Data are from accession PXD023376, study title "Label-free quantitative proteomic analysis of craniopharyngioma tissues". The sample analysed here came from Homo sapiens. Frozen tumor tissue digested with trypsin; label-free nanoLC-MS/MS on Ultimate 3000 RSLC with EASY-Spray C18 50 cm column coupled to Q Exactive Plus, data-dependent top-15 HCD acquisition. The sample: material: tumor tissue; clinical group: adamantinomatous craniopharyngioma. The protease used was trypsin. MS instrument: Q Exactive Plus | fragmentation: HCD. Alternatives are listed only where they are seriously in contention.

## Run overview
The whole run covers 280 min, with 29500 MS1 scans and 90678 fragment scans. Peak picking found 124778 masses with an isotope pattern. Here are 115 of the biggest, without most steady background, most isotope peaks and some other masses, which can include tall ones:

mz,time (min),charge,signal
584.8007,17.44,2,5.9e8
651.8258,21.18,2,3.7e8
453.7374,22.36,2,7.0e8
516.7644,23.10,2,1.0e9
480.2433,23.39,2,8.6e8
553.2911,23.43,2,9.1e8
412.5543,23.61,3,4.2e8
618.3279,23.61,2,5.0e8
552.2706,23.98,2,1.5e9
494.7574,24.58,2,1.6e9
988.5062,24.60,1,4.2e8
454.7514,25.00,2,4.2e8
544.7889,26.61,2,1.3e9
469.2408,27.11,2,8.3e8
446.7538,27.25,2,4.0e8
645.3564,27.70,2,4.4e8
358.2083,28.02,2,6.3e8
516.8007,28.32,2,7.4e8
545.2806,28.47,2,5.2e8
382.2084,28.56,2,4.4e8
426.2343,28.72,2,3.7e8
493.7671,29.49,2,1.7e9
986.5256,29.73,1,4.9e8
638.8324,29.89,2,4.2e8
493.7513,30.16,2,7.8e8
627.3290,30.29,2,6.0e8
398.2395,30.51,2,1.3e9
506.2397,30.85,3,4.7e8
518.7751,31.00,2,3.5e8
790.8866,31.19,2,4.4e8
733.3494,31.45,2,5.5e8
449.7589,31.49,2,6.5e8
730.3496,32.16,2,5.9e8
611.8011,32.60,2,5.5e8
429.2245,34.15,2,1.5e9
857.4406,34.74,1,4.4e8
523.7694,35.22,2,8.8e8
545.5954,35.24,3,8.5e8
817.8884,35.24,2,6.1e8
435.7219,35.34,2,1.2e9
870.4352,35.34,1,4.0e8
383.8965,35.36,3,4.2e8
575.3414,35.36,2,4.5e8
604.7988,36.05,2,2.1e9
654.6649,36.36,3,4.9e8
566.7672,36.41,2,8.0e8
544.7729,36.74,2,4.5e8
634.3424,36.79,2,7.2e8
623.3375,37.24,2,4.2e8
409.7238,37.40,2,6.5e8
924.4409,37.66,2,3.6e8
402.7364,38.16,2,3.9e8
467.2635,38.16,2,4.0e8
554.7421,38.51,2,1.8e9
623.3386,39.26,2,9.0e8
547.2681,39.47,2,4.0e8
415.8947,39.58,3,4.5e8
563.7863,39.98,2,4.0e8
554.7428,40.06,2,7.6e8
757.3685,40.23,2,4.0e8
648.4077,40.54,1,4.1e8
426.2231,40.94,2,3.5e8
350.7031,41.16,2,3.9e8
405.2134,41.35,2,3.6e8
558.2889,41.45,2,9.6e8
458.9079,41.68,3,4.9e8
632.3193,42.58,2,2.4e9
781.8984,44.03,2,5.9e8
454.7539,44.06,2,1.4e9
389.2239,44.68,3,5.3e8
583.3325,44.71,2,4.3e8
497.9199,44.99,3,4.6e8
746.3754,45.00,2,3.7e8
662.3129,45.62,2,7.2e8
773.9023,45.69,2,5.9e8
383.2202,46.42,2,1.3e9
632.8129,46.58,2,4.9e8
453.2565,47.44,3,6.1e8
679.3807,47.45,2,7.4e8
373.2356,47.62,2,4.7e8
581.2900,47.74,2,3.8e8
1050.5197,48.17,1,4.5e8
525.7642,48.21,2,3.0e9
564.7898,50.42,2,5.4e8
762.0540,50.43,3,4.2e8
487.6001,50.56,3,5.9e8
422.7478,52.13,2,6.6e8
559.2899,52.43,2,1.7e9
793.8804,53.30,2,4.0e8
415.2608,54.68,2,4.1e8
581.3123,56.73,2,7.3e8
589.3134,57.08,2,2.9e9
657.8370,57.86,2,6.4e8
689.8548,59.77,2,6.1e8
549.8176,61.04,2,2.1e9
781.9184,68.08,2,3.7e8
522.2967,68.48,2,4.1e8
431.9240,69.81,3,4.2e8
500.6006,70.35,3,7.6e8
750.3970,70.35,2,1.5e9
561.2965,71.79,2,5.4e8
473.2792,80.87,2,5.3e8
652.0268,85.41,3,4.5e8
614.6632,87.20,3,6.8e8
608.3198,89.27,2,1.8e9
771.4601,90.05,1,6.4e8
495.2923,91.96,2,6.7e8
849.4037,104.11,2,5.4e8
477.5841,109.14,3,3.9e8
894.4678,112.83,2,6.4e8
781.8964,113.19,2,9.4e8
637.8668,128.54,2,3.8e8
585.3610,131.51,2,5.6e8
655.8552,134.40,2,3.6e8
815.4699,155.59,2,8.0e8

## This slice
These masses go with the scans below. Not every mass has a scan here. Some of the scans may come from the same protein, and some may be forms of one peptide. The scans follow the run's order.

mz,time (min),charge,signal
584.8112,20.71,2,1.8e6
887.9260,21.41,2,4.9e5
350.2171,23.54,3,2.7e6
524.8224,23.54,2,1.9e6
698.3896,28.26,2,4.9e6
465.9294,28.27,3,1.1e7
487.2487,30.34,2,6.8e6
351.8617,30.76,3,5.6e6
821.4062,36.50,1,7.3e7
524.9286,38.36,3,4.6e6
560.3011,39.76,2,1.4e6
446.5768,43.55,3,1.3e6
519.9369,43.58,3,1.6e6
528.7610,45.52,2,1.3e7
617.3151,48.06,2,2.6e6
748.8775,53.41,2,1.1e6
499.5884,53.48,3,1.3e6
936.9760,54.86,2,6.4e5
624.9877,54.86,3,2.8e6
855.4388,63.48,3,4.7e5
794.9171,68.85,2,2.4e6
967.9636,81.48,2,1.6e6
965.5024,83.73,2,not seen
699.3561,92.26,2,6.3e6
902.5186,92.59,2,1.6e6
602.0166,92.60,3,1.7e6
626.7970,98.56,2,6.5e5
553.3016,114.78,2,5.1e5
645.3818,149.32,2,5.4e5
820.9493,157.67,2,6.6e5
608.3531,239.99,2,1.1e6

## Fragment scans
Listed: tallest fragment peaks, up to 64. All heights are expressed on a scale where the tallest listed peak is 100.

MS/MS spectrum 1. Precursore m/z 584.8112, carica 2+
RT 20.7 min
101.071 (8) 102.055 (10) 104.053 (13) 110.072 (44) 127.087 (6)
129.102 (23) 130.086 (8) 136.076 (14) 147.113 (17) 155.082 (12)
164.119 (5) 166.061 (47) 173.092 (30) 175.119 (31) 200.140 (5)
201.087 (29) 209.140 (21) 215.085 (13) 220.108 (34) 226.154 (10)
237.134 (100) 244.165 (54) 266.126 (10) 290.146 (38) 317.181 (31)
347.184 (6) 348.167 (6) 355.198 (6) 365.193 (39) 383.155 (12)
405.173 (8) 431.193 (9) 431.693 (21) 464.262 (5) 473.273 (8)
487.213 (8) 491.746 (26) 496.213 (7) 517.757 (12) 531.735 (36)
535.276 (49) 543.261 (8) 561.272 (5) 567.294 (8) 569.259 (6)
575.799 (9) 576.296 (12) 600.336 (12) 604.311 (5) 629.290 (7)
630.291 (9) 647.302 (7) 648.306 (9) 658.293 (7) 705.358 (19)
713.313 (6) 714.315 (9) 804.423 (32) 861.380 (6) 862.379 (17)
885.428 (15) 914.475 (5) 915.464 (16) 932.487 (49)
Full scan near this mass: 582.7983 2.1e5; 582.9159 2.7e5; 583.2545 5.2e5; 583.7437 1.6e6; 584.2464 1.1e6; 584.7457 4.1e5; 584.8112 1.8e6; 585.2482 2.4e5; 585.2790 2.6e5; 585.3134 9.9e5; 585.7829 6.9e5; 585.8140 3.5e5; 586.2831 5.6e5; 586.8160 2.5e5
Sequence: VHQVTMTQPK (near certain, 99%)
From: CAP-Gly domain-containing linker protein 3 (CLIP3, Q96DZ5)
Fragment annotation:
101.07  Imm-Q
104.05  Imm-M
110.07  Imm-H
129.10  y1-H2O
130.09  y1-NH3
147.11  y1
209.14  a2
226.15  y2-H2O
237.13  b2
244.17  y2
266.13  internal HQ
347.18  b3-H2O
348.17  b3-NH3
355.20  y3-NH3
365.19  b3
464.26  b4
473.27  y4
535.28  y9²⁺
575.80  precursor-H2O²⁺
576.30  precursor-NH3²⁺
604.31  y5
705.36  y6
804.42  y7
914.48  y8-H2O
915.46  y8-NH3
932.49  y8

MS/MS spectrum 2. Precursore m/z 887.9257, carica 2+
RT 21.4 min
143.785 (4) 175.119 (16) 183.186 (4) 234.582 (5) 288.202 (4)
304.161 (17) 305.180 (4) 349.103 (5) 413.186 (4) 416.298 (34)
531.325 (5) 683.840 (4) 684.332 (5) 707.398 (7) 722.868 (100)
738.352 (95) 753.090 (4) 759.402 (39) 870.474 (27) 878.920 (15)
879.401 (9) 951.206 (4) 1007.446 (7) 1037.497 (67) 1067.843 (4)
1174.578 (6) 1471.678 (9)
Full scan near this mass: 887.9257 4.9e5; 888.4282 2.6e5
Sequence: ASGDLPARPGDHPAEER (very likely, 90%)
From: Isoform 2 of F-box only protein 44 (FBXO44, Q9H4M3-2)
Fragment annotation:
175.12  y1
304.16  y2
722.87  y13²⁺
738.35  y6
878.92  precursor-H2O²⁺
879.40  precursor-NH3²⁺
1007.45  y9
1037.50  b11
1471.68  b15

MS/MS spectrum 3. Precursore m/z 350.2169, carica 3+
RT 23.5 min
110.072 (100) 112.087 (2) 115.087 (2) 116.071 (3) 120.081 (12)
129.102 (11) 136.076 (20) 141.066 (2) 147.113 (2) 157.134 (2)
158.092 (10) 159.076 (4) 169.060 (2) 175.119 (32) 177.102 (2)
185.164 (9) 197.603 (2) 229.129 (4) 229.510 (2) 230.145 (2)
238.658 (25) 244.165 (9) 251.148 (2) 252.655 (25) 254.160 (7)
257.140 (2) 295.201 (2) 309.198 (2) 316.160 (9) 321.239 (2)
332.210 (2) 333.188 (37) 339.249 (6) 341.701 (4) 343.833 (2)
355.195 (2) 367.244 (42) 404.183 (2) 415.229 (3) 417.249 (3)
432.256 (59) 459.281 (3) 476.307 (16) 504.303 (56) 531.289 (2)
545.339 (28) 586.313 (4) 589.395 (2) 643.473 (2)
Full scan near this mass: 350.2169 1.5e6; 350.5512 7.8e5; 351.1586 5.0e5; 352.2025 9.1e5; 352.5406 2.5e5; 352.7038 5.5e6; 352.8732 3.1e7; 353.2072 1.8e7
Sequence: RPLHLVSAR (near certain, 99%)
From: Isoform 2 of F-box only protein 44 (FBXO44, Q9H4M3-2)
Fragment annotation:
110.07  Imm-H
112.09  Imm-R-NH3
141.07  internal SA-H2O
158.09  y1-NH3
159.08  internal SA
175.12  y1
229.13  y2-NH3
251.15  internal LH
252.66  b4²⁺
254.16  b2
309.20  b5²⁺
316.16  y3-NH3
333.19  y3
339.25  a3
341.70  y6²⁺
367.24  b3
415.23  y4-NH3
432.26  y4
476.31  a4
504.30  b4
545.34  y5

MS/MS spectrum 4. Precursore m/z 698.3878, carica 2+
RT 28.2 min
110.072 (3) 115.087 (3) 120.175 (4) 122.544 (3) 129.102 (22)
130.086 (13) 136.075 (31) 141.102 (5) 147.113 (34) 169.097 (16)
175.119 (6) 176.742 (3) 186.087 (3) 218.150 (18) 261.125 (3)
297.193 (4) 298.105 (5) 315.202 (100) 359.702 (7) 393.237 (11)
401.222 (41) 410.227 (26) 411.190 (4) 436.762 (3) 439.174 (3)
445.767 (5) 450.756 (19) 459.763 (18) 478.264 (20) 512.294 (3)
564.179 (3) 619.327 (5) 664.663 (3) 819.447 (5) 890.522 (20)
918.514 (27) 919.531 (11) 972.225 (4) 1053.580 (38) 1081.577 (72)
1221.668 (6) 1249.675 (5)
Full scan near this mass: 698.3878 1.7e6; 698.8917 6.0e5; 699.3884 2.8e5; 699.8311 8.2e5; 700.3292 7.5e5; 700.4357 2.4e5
Sequence: RVHPQ[Deamidated]VTVYPAK (near certain, 98%)
From: HLA class II histocompatibility antigen, DR beta 3 chain (HLA-DRB3, P79483)
Fragment annotation:
110.07  Imm-H
129.10  y1-H2O
130.09  y1-NH3
136.08  Imm-Y
141.10  internal PA-CO
147.11  y1
169.10  internal PA
218.15  y2
261.13  internal YP
297.19  y3-H2O
315.20  y3
359.70  b6²⁺
393.24  b3
401.22  b7-H2O²⁺
410.23  b7²⁺
450.76  b8-H2O²⁺
459.76  b8²⁺
478.26  y4
619.33  b5
819.45  b7
890.52  a8
918.51  b8
1053.58  a9
1081.58  b9
1221.67  y11-H2O
1249.68  b11

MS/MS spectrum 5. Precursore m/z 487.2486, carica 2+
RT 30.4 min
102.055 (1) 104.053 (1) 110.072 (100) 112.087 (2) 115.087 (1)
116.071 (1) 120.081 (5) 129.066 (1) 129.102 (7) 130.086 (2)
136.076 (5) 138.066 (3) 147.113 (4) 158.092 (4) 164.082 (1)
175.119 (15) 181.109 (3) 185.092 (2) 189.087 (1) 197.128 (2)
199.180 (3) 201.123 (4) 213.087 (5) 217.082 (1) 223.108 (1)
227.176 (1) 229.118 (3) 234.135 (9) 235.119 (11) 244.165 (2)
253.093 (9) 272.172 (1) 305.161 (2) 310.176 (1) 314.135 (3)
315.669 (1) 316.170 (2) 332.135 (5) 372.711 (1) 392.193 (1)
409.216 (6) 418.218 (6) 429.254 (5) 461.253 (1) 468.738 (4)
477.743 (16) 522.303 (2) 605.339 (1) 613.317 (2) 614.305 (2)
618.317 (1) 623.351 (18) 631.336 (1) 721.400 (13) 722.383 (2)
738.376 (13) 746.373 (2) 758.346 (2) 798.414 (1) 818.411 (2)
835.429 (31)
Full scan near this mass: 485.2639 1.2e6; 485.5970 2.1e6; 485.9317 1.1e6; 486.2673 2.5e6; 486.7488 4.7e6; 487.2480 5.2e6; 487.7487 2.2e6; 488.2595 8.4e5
Sequence: HDGSVFGVR (very likely, 90%)
From: CAP-Gly domain-containing linker protein 3 (CLIP3, Q96DZ5)
Fragment annotation:
110.07  Imm-H
112.09  Imm-R-NH3
120.08  Imm-F
158.09  y1-NH3
175.12  y1
253.09  b2
461.25  y4-NH3
721.40  y7
818.41  y8-H2O

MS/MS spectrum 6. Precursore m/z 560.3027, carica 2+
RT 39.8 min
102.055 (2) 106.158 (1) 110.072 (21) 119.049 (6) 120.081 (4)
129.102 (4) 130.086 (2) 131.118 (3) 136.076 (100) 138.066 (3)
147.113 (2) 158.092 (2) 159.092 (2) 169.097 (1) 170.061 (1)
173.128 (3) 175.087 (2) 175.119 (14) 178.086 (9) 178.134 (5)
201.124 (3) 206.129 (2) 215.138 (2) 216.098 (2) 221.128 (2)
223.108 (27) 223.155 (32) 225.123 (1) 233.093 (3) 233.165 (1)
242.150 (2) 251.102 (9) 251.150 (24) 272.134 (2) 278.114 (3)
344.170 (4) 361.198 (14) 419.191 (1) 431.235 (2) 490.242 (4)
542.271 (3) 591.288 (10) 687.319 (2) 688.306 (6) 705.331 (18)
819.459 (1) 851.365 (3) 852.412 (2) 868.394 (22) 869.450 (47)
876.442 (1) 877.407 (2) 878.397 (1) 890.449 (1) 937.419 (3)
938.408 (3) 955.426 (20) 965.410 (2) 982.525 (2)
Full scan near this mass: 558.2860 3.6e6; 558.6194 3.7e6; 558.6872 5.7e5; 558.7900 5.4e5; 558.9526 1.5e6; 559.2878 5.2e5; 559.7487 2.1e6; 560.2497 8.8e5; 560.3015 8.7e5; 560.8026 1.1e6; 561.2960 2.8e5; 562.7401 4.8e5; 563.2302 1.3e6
Sequence: HLPASYLYR (very likely, 90%)
From: Raftlin-2 (RFTN2, Q52LD8)
Fragment annotation:
110.07  Imm-H
136.08  Imm-Y
158.09  y1-NH3
169.10  internal PA
175.12  y1
223.16  a2
251.15  b2
419.19  internal PASY
852.41  y7-NH3
869.45  y7
982.53  y8
Probable second peptide in the scan: YSYNTEWR (2+), giving b2 251.10, y2 361.20, y3 490.24, y4 591.29, y5 705.33, y6 868.39, y7 955.43

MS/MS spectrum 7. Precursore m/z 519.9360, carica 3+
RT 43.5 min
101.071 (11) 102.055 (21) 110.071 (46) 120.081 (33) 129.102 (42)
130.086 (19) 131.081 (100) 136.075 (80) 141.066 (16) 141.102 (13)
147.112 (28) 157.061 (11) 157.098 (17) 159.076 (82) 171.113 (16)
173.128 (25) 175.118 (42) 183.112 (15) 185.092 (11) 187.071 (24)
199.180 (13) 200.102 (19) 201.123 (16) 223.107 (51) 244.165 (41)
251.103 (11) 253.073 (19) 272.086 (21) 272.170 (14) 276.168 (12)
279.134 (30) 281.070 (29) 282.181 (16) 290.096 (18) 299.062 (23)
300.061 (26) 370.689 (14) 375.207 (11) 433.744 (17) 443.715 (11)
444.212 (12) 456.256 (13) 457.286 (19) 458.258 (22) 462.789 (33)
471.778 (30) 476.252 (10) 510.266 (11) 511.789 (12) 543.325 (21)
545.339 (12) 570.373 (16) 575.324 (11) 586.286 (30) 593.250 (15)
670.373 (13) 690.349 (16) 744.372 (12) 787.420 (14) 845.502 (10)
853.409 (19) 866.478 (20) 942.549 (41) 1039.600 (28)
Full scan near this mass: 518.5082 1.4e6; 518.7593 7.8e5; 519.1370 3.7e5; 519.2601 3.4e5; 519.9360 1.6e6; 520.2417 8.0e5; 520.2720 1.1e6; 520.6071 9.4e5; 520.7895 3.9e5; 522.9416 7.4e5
Sequence: SASSDAPPFQLGKPR (near certain, 99%)
From: Sideroflexin-5 (SFXN5, Q8TD22)
Fragment annotation:
101.07  Imm-Q
120.08  Imm-F
131.08  a2
141.07  b2-H2O
159.08  b2
175.12  y1
272.09  internal SSD-H2O
272.17  y2
290.10  internal SSD
457.29  y4
471.78  y8²⁺
511.79  y9-NH3²⁺
570.37  y5
845.50  y7
942.55  y8
1039.60  y9

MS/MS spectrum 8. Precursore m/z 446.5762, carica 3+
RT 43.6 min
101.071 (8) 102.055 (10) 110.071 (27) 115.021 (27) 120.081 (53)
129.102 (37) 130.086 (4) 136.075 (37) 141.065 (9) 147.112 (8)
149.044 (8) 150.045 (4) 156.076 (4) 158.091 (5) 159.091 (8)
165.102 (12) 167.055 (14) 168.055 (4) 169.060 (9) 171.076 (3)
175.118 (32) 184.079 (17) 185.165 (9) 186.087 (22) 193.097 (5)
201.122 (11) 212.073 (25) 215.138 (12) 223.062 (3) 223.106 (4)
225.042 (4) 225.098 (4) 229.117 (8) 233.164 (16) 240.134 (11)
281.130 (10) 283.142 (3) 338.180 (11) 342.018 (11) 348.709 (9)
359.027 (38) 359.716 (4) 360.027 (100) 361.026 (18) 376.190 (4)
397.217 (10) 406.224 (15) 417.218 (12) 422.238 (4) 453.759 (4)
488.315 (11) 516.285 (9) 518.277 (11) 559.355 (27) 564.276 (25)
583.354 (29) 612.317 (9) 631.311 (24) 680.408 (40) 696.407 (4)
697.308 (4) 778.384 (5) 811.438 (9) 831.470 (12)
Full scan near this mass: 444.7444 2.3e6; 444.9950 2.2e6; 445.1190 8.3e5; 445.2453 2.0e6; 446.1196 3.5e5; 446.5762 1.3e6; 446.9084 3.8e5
Sequence: ANVELDHATLVR (near certain, 99%)
From: Transducin beta-like protein 2 (TBL2, Q9Y4P3)
Fragment annotation:
102.06  Imm-E
110.07  Imm-H
158.09  a2
169.06  b2-NH3
175.12  y1
186.09  b2
348.71  y6²⁺
397.22  y7-H2O²⁺
406.22  y7²⁺
453.76  y8-H2O²⁺
488.32  y4
518.28  y9-H2O²⁺
559.36  y5
696.41  y6
811.44  y7

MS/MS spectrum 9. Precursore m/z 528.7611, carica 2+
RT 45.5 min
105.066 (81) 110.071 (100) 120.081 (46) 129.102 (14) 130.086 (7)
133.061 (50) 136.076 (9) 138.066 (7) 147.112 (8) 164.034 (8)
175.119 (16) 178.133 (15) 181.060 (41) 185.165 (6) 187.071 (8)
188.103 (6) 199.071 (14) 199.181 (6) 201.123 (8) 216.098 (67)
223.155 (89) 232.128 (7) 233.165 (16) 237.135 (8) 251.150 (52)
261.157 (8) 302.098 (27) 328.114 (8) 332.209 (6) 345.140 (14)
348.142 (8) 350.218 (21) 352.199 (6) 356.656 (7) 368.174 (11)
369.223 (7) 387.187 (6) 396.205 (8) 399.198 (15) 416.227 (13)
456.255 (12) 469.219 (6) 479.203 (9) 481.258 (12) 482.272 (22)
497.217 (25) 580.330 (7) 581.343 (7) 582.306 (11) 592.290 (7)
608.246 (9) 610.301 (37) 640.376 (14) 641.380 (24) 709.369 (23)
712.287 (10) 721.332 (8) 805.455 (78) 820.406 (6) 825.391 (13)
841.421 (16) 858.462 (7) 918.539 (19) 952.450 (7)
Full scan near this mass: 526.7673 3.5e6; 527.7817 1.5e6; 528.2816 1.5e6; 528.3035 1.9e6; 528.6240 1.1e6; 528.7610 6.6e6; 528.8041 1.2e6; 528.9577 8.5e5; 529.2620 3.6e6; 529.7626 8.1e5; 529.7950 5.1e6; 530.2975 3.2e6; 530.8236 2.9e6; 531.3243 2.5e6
Sequence: SQEMVHLVN (near certain, 99%)
From: CD44 antigen (CD44, P16070)
Fragment annotation:
110.07  Imm-H
133.06  y1
188.10  a2
199.07  b2-NH3
216.10  b2
232.13  y2
328.11  b3-NH3
345.14  b3
348.14  b6-NH3²⁺
350.22  internal VHL
356.66  b6²⁺
368.17  internal MVH
481.26  internal MVHL
482.27  y4
497.22  internal EMVH
581.34  y5
825.39  b7
841.42  y7
952.45  y8-NH3

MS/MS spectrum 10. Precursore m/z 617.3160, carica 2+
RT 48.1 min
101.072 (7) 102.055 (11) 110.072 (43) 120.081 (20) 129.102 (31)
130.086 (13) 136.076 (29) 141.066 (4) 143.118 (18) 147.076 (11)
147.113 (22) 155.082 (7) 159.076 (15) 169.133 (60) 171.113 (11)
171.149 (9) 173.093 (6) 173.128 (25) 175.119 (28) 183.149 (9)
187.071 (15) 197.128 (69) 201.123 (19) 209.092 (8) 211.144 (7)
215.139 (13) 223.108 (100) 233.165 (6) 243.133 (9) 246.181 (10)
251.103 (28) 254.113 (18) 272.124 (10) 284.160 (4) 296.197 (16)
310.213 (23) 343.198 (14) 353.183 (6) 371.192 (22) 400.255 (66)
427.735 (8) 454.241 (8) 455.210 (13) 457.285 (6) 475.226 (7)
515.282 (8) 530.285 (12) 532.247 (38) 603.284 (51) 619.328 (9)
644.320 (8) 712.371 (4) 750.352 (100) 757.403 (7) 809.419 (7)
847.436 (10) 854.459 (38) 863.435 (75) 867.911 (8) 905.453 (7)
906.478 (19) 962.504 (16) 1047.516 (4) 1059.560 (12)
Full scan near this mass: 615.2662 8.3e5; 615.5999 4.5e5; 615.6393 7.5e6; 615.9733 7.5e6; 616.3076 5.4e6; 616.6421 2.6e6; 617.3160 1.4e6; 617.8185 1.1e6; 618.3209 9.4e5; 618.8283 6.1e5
Sequence: SSPVIFAGGQDR (near certain, 99%)
From: Poly(rC)-binding protein 2 (PCBP2, Q15366)
Fragment annotation:
101.07  Imm-Q
120.08  Imm-F
147.08  a2
175.12  y1
254.11  b3-H2O
272.12  b3
284.16  internal SPV
310.21  internal PVI
343.20  a4
353.18  b4-H2O
371.19  b4
475.23  y4
530.29  y10²⁺
532.25  y5
603.28  y6
750.35  y7
863.44  y8
962.50  y9
1059.56  y10

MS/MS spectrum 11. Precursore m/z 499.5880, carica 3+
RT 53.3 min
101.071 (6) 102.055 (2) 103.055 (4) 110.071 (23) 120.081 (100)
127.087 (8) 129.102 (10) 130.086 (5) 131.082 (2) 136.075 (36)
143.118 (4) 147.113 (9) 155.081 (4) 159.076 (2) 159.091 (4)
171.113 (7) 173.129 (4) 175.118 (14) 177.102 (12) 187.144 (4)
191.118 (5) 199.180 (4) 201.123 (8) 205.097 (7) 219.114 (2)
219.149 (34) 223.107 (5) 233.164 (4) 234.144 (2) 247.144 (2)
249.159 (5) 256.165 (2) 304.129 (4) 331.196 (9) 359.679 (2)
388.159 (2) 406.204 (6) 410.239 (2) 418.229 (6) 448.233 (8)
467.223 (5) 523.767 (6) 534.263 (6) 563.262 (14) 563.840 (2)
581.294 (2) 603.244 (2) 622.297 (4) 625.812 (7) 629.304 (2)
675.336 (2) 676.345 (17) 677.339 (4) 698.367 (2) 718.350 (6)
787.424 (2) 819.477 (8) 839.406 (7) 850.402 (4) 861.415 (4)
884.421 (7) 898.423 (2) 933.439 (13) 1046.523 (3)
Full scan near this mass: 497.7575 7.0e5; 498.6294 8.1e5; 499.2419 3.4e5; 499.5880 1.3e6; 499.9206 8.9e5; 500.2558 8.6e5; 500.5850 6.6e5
Sequence: FVGFISQHYSPSK (near certain, 99%)
From: Raftlin-2 (RFTN2, Q52LD8)
Fragment annotation:
101.07  Imm-Q
110.07  Imm-H
120.08  Imm-F
129.10  y1-H2O
130.09  y1-NH3
136.08  Imm-Y
147.11  y1
173.13  internal IS-CO
177.10  internal GF-CO
201.12  internal IS
205.10  internal GF
219.15  a2
234.14  y2
247.14  b2
331.20  y3
359.68  y6²⁺
388.16  internal HYS
418.23  y4
467.22  y8²⁺
523.77  y9²⁺
581.29  y5
625.81  y11²⁺
718.35  y6
933.44  y8
1046.52  y9

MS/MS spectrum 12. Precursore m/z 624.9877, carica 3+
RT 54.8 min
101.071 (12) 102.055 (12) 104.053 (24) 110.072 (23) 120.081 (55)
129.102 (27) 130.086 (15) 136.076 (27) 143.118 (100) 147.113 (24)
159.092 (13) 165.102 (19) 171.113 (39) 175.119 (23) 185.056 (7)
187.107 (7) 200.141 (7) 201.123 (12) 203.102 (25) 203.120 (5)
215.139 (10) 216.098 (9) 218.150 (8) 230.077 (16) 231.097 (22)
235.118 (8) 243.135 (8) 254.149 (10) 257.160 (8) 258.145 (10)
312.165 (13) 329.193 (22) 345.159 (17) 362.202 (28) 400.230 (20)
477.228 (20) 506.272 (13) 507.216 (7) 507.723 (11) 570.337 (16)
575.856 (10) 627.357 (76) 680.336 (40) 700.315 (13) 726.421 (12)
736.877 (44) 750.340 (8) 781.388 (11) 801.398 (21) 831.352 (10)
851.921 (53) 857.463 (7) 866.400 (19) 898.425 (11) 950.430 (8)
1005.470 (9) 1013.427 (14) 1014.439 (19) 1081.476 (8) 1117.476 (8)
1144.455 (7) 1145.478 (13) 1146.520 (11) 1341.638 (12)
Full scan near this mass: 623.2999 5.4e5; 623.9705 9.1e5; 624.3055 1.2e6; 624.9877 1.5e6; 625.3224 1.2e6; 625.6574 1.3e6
Sequence: AVTELGRPVAESWN[Deamidated]SQK (near certain, 99%)
From: HLA class II histocompatibility antigen, DR beta 3 chain (HLA-DRB3, P79483)
Fragment annotation:
101.07  Imm-Q
102.06  Imm-E
129.10  y1-H2O
130.09  y1-NH3
143.12  a2
147.11  y1
159.09  Imm-W
171.11  b2
254.15  b3-H2O
257.16  y2-H2O
258.15  y2-NH3
362.20  y3
477.23  y4
680.34  y12²⁺
736.88  y13²⁺
750.34  y6
801.40  y14²⁺
851.92  y15²⁺

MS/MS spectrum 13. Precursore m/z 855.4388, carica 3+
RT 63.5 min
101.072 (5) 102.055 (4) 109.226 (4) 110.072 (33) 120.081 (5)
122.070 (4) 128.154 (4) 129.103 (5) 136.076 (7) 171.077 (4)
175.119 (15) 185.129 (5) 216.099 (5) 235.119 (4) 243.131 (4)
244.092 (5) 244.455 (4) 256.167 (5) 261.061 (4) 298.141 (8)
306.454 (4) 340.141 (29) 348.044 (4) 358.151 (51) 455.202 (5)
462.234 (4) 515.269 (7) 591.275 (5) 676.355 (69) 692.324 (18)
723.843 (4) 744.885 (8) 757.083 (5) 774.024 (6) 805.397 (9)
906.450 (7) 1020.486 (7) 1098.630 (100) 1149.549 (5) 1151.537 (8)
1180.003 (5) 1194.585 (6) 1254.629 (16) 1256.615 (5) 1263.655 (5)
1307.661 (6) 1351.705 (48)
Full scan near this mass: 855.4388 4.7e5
Sequence: unknown

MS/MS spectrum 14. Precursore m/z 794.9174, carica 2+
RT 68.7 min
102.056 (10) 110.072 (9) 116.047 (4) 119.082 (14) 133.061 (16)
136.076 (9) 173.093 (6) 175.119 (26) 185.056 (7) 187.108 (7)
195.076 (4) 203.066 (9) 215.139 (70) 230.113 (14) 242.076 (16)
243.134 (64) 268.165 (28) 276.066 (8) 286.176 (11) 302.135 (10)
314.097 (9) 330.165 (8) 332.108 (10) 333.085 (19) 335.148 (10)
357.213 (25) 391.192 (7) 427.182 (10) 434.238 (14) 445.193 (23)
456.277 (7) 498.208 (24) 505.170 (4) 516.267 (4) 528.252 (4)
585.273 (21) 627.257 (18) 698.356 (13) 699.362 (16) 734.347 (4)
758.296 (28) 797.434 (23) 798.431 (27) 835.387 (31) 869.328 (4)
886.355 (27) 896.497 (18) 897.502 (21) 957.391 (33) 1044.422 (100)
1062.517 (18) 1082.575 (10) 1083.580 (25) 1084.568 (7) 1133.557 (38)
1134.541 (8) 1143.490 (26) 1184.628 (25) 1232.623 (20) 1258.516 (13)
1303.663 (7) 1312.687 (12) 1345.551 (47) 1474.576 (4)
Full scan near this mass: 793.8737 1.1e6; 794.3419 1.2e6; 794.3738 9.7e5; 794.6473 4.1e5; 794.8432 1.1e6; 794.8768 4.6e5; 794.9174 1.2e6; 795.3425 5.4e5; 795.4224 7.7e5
Sequence: ATLAVANITNADSATR (near certain, 99%)
From: Stomatin (STOM, P27105)
Fragment annotation:
173.09  b2
175.12  y1
268.17  b3-H2O
286.18  b3
357.21  b4
434.24  y4
456.28  b5
734.35  y7
835.39  y8
1062.52  y10
1133.56  y11
1232.62  y12
1303.66  y13

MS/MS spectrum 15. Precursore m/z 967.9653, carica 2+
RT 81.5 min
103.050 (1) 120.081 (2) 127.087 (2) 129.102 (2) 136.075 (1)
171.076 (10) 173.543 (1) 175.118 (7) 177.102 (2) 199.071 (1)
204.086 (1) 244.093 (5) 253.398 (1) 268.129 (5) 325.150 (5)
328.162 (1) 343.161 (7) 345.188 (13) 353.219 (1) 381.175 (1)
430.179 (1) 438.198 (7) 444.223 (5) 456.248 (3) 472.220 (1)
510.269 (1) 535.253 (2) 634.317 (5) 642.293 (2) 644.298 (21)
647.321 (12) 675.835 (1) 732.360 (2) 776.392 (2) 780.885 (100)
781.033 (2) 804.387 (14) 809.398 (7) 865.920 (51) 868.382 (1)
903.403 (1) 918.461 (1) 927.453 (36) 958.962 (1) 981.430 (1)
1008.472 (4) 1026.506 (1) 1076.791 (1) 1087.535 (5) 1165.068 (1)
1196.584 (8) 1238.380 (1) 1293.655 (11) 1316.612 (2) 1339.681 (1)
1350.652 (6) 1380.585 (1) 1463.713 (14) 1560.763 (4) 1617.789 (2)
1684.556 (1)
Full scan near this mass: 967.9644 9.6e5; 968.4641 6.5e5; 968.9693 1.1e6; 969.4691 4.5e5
Sequence: GFP[Oxidation]GPP[Oxidation]GPP[Oxidation]GVP[Oxidation]GLP[Oxidation]GEP[Oxidation]GR (likely, 75%) / anything else (long shot, 25%)
From: Collagen alpha-1(XVIII) chain (COL18A1, P39060), if the peptide is right
Fragment annotation:
120.08  Imm-F
171.08  internal P[Oxidation]G
175.12  y1
177.10  a2
268.13  internal P[Oxidation]GP
325.15  internal GPP[Oxidation]G
328.16  y3-NH3
345.19  y3
381.18  internal P[Oxidation]GPP[Oxidation]
438.20  internal P[Oxidation]GPP[Oxidation]G
444.22  a5
472.22  b5
535.25  internal P[Oxidation]GPP[Oxidation]GP
642.29  b7
644.30  y6
647.32  y13²⁺
675.84  y14²⁺
732.36  y15²⁺
780.89  y16²⁺
809.40  y17²⁺
865.92  y18²⁺
927.45  y9
958.96  precursor-H2O²⁺
1008.47  b11
1026.51  y10
1196.58  y12
1293.66  y13
1350.65  y14
1463.71  y15
1560.76  y16
1617.79  y17

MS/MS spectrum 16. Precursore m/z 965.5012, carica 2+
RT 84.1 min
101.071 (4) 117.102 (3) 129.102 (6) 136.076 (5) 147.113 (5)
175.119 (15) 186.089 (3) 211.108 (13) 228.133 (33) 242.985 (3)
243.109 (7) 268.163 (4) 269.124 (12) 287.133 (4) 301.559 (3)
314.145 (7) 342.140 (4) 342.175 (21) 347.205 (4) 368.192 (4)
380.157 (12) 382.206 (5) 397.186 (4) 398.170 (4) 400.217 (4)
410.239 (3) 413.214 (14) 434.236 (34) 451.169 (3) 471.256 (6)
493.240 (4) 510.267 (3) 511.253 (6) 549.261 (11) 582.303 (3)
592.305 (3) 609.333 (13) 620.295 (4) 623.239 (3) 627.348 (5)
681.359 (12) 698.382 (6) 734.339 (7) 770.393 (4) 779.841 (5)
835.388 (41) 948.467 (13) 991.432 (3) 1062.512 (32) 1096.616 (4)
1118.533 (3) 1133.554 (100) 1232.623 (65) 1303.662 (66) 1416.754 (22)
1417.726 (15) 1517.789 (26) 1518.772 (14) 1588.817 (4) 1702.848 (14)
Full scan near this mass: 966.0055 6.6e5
Relative to scan 14, the neutral mass is about 341.17 Da heavier. Shared peaks include that scan's y1, y4, y7, y8, y10, y11, y12 and y13. Moved by the same mass: scan 14's b3 to 627.35 (b6 here), b4 to 698.38 (b7 here).
Sequence: VQNATLAVANITNADSATR (near certain, 99%)
From: Stomatin (STOM, P27105)
Fragment annotation:
101.07  Imm-Q
175.12  y1
186.09  internal NA
211.11  b2-NH3
228.13  b2
243.11  internal QN
269.12  internal NAT-H2O
287.13  internal NAT
314.15  internal QNA
342.18  b3
347.21  y3
400.22  internal NATL
413.21  b4
434.24  y4
549.26  y5
609.33  b6-H2O
620.30  y6
627.35  b6
681.36  b7-NH3
698.38  b7
734.34  y7
835.39  y8
948.47  y9
1062.51  y10
1133.55  y11
1232.62  y12
1303.66  y13
1416.75  y14
1517.79  y15
1588.82  y16
1702.85  y17

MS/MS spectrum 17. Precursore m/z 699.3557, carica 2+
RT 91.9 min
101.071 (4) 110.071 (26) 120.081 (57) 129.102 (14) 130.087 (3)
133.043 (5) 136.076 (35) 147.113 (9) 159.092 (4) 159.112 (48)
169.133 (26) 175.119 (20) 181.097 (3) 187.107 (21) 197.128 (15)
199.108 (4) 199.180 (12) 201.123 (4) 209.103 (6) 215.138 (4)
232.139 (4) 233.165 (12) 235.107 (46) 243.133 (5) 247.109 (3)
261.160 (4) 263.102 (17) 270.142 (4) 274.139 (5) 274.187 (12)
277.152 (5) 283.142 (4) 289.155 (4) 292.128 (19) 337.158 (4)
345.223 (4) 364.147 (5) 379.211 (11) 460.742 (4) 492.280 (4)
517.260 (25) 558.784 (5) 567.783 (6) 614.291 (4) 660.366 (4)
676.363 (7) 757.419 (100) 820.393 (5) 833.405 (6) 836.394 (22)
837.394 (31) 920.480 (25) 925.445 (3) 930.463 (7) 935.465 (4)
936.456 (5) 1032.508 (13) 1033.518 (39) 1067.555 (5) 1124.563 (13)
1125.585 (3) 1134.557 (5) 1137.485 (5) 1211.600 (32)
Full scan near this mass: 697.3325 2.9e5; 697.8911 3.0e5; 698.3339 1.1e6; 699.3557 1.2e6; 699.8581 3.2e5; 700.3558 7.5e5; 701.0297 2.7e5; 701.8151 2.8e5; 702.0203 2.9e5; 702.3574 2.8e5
Sequence: SVSGFYPGSIEVR (near certain, 99%)
From: HLA class II histocompatibility antigen, DR beta 3 chain (HLA-DRB3, P79483) (or a close relative)
Fragment annotation:
120.08  Imm-F
136.08  Imm-Y
159.11  a2
175.12  y1
187.11  b2
201.12  internal SI
215.14  internal IE-CO
243.13  internal IE
274.14  b3
274.19  y2
292.13  internal SGF
379.21  y7²⁺
460.74  y8²⁺
660.37  y6
757.42  y7
920.48  y8
1067.56  y9
1124.56  y10
1211.60  y11

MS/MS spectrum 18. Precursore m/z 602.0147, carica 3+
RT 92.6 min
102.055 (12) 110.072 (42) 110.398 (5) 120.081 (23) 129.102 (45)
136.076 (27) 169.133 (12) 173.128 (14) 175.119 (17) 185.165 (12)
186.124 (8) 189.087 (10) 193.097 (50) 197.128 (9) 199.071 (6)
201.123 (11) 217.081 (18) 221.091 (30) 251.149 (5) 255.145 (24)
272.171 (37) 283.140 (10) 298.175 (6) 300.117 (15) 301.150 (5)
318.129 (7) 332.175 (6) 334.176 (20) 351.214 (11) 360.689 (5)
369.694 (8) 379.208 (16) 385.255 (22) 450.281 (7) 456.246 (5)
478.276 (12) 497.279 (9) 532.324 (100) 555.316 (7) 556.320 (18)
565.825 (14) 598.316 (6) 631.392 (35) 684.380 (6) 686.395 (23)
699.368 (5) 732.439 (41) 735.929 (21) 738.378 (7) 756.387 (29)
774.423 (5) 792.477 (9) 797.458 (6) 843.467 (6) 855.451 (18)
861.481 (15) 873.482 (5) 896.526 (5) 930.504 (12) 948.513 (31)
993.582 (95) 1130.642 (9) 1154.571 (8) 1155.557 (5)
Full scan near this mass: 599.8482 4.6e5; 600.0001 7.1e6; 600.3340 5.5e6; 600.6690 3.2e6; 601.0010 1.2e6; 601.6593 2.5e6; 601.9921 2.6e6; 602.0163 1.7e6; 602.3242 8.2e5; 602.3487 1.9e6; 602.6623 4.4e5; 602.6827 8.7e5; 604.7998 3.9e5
Sequence: GYIVGAIHPVIQPVGQR (near certain, 99%)
From: Raftlin-2 (RFTN2, Q52LD8)
Fragment annotation:
110.07  Imm-H
136.08  Imm-Y
175.12  y1
193.10  a2
221.09  b2
334.18  b3
379.21  internal GAIH
556.32  y5
565.83  y10²⁺
684.38  y6
686.40  y13²⁺
735.93  y14²⁺
792.48  y15²⁺
797.46  y7
896.53  y8
993.58  y9
1130.64  y10

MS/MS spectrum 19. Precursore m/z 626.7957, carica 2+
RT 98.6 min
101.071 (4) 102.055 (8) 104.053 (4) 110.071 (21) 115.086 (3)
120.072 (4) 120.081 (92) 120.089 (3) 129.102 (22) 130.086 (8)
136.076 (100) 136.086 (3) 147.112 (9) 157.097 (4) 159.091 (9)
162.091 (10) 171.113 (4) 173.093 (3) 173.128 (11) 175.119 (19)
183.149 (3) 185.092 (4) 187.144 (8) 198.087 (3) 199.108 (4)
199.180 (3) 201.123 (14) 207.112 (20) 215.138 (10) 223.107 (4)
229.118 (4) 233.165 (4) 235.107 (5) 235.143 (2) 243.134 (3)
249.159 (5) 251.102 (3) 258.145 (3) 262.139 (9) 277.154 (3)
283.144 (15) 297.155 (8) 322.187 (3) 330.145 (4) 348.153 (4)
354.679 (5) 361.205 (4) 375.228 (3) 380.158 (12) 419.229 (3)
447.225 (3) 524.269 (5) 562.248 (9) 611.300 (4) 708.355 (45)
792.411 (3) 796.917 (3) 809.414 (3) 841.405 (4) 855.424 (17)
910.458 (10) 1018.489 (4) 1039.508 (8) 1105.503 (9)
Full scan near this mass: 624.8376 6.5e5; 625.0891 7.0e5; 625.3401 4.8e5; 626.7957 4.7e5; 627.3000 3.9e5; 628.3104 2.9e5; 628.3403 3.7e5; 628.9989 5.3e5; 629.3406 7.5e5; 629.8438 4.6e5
Sequence: FSYFPSYVDK (near certain, 99%)
From: Thiosulfate sulfurtransferase/rhodanese-like domain-containing protein 2 (TSTD2, Q5T7W7)
Fragment annotation:
120.08  Imm-F
129.10  y1-H2O
130.09  y1-NH3
136.08  Imm-Y
147.11  y1
157.10  internal PS-CO
185.09  internal PS
207.11  a2
223.11  internal SY-CO
235.11  b2
251.10  internal SY
262.14  y2
330.15  internal PSY-H2O
348.15  internal PSY
354.68  y6²⁺
361.21  y3
380.16  b3-H2O
447.23  internal PSYV
524.27  y4
562.25  internal PSYVD
611.30  y5
708.36  y6
855.42  y7
1018.49  y8
1105.50  y9

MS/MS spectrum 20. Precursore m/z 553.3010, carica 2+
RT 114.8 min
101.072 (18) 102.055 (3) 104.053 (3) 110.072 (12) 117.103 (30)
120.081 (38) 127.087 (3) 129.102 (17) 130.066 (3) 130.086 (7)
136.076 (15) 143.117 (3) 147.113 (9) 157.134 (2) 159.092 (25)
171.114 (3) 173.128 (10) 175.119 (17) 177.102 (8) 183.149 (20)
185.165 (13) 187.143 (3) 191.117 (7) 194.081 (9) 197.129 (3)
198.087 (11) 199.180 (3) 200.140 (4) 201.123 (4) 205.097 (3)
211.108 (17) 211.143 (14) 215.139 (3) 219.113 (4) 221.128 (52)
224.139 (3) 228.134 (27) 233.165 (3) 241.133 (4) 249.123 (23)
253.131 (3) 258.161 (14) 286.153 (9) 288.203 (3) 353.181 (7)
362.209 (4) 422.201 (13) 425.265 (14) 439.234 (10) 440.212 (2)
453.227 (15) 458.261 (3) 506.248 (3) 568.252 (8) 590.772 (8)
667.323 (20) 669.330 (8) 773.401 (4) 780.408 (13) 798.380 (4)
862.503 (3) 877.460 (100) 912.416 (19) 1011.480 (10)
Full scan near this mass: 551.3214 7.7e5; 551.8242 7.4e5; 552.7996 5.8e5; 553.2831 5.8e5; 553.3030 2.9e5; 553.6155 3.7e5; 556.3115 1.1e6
Sequence: VQPLVDMFR via the M+1 peak (near certain, 99%)
From: Tudor domain-containing protein 7 (TDRD7, Q8NHU6)
Fragment annotation:
101.07  Imm-Q
104.05  Imm-M
120.08  Imm-F
175.12  y1
200.14  a2
211.11  b2-NH3
228.13  b2
439.23  y7²⁺
453.23  y3
568.25  y4
667.32  y5
780.41  y6
877.46  y7

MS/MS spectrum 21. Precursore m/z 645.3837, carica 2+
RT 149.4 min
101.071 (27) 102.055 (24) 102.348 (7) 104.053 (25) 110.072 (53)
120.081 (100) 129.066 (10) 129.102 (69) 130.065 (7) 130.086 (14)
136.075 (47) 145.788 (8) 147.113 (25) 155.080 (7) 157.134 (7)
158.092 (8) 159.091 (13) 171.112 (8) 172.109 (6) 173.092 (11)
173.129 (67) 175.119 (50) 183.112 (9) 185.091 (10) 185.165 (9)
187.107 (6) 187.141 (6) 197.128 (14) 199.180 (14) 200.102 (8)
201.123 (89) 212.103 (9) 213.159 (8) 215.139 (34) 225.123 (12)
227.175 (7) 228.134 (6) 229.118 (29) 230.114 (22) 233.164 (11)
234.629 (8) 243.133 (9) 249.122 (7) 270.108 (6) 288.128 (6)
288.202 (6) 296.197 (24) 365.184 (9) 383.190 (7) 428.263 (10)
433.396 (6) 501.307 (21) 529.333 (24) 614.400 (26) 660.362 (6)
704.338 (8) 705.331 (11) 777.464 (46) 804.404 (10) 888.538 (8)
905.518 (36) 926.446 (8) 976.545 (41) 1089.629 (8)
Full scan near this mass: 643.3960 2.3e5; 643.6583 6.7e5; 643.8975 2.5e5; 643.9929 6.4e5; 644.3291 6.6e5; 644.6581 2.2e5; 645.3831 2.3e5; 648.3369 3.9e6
Sequence: ISLAQYLINVR (near certain, 99%)
From: Poly(rC)-binding protein 2 (PCBP2, Q15366)
Fragment annotation:
101.07  Imm-Q
136.08  Imm-Y
158.09  y1-NH3
173.13  a2
175.12  y1
183.11  b2-H2O
201.12  b2
296.20  b3-H2O
501.31  y4
614.40  y5
777.46  y6
905.52  y7
976.55  y8
1089.63  y9

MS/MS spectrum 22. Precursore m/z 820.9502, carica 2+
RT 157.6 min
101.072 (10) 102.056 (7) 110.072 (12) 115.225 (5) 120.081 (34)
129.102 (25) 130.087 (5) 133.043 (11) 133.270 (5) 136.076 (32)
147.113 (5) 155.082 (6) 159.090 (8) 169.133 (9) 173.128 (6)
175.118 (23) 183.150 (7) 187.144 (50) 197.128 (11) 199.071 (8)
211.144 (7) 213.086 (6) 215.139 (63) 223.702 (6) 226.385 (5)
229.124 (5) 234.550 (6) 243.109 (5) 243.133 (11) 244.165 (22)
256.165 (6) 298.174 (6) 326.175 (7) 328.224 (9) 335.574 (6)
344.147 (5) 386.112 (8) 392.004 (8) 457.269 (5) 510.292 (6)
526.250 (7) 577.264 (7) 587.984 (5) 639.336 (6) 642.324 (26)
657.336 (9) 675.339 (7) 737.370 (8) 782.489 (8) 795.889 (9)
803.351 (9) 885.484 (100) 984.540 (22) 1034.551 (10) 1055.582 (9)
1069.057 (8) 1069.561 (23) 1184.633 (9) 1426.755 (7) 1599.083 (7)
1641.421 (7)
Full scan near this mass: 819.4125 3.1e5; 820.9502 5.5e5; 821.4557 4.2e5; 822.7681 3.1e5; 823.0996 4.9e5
Sequence: TLLEEAVPLSC[Carbamidomethyl]ALPK (near certain, 99%)
From: CAP-Gly domain-containing linker protein 3 (CLIP3, Q96DZ5)
Fragment annotation:
102.06  Imm-E
129.10  y1-H2O
130.09  y1-NH3
133.04  Imm-C(cam)
147.11  y1
183.15  internal PL-CO
187.14  a2
197.13  b2-H2O
211.14  internal PL
215.14  b2
243.13  internal LE
244.17  y2
298.17  internal PLS
328.22  b3
457.27  b4
639.34  b6-H2O
642.32  internal PLSC[Carbamidomethyl]AL
657.34  b6
675.34  y6
885.48  y8
984.54  y9
1055.58  y10
1184.63  y11
1426.76  y13

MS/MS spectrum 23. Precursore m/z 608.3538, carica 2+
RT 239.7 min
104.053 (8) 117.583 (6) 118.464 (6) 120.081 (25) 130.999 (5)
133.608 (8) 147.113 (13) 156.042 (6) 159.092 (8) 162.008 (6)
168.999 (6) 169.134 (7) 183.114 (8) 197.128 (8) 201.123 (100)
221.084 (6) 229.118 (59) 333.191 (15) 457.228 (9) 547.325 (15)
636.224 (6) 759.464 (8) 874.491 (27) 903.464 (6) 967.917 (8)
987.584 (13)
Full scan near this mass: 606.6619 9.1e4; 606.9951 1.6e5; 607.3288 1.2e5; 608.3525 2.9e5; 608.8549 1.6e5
Sequence: DLIDLVTLWK (near certain, 99%)
From: Isoform 2 of F-box only protein 44 (FBXO44, Q9H4M3-2) (or a close relative)
Fragment annotation:
147.11  y1
159.09  Imm-W
201.12  a2
229.12  b2
333.19  y2
457.23  b4
547.33  y4
759.46  y6
874.49  y7
987.58  y8

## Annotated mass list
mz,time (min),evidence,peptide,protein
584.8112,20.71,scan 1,VHQVTMTQPK,CLIP3
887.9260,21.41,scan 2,ASGDLPARPGDHPAEER,FBXO44
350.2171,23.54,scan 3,RPLHLVSAR,FBXO44
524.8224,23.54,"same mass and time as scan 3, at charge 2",RPLHLVSAR,FBXO44
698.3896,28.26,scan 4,RVHPQ[Deamidated]VTVYPAK,HLA-DRB3
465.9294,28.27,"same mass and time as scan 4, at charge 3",RVHPQ[Deamidated]VTVYPAK,HLA-DRB3
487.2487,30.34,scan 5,HDGSVFGVR,CLIP3
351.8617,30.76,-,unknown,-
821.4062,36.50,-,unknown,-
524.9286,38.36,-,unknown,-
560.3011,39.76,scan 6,HLPASYLYR,RFTN2
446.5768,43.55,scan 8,ANVELDHATLVR,TBL2
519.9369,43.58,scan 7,SASSDAPPFQLGKPR,SFXN5
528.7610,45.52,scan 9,SQEMVHLVN,CD44
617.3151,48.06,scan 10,SSPVIFAGGQDR,PCBP2
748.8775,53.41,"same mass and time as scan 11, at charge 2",FVGFISQHYSPSK,RFTN2
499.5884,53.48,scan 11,FVGFISQHYSPSK,RFTN2
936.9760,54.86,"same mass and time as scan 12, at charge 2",AVTELGRPVAESWN[Deamidated]SQK,HLA-DRB3
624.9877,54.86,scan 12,AVTELGRPVAESWN[Deamidated]SQK,HLA-DRB3
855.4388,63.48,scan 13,unknown,-
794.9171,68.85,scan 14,ATLAVANITNADSATR,STOM
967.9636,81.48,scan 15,GFP[Oxidation]GPP[Oxidation]GPP[Oxidation]GVP[Oxidation]GLP[Oxidation]GEP[Oxidation]GR (uncertain),"COL18A1, if the peptide is right"
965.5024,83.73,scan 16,VQNATLAVANITNADSATR,STOM
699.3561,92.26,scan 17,SVSGFYPGSIEVR,HLA-DRB3 (or a close relative)
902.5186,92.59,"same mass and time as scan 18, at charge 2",GYIVGAIHPVIQPVGQR,RFTN2
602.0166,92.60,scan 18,GYIVGAIHPVIQPVGQR,RFTN2
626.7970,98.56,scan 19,FSYFPSYVDK,TSTD2
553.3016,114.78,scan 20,VQPLVDMFR via the M+1 peak,TDRD7
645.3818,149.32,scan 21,ISLAQYLINVR,PCBP2
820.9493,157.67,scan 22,TLLEEAVPLSC[Carbamidomethyl]ALPK,CLIP3
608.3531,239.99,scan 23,DLIDLVTLWK,FBXO44 (or a close relative)

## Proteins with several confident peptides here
- Scans 1, 5 and 22: 3 peptides of CAP-Gly domain-containing linker protein 3 (CLIP3, Q96DZ5). These scans cover residues 260-274, 457-465 and 501-510 of its 547 residues.
- Scans 2, 3 and 23: 3 peptides of Isoform 2 of F-box only protein 44 (FBXO44, Q9H4M3-2). These scans cover residues 39-48, 145-161 and 178-186 of its 224 residues. 1 of the peptides could also come from a close relative.
- Scans 4, 12 and 17: 3 peptides of HLA class II histocompatibility antigen, DR beta 3 chain (HLA-DRB3, P79483). These scans cover residues 78-94, 123-134 and 147-159 of its 266 residues. 1 of the peptides could also come from a close relative.
- Scans 6, 11 and 18: 3 peptides of Raftlin-2 (RFTN2, Q52LD8). These scans cover residues 73-89, 91-99 and 157-169 of its 501 residues.
- Scans 10 and 21: 2 peptides of Poly(rC)-binding protein 2 (PCBP2, Q15366). These scans cover residues 188-199 and 344-354 of its 365 residues.
- Scans 14 and 16: 2 peptides of Stomatin (STOM, P27105). These scans cover residues 126-144 of its 288 residues.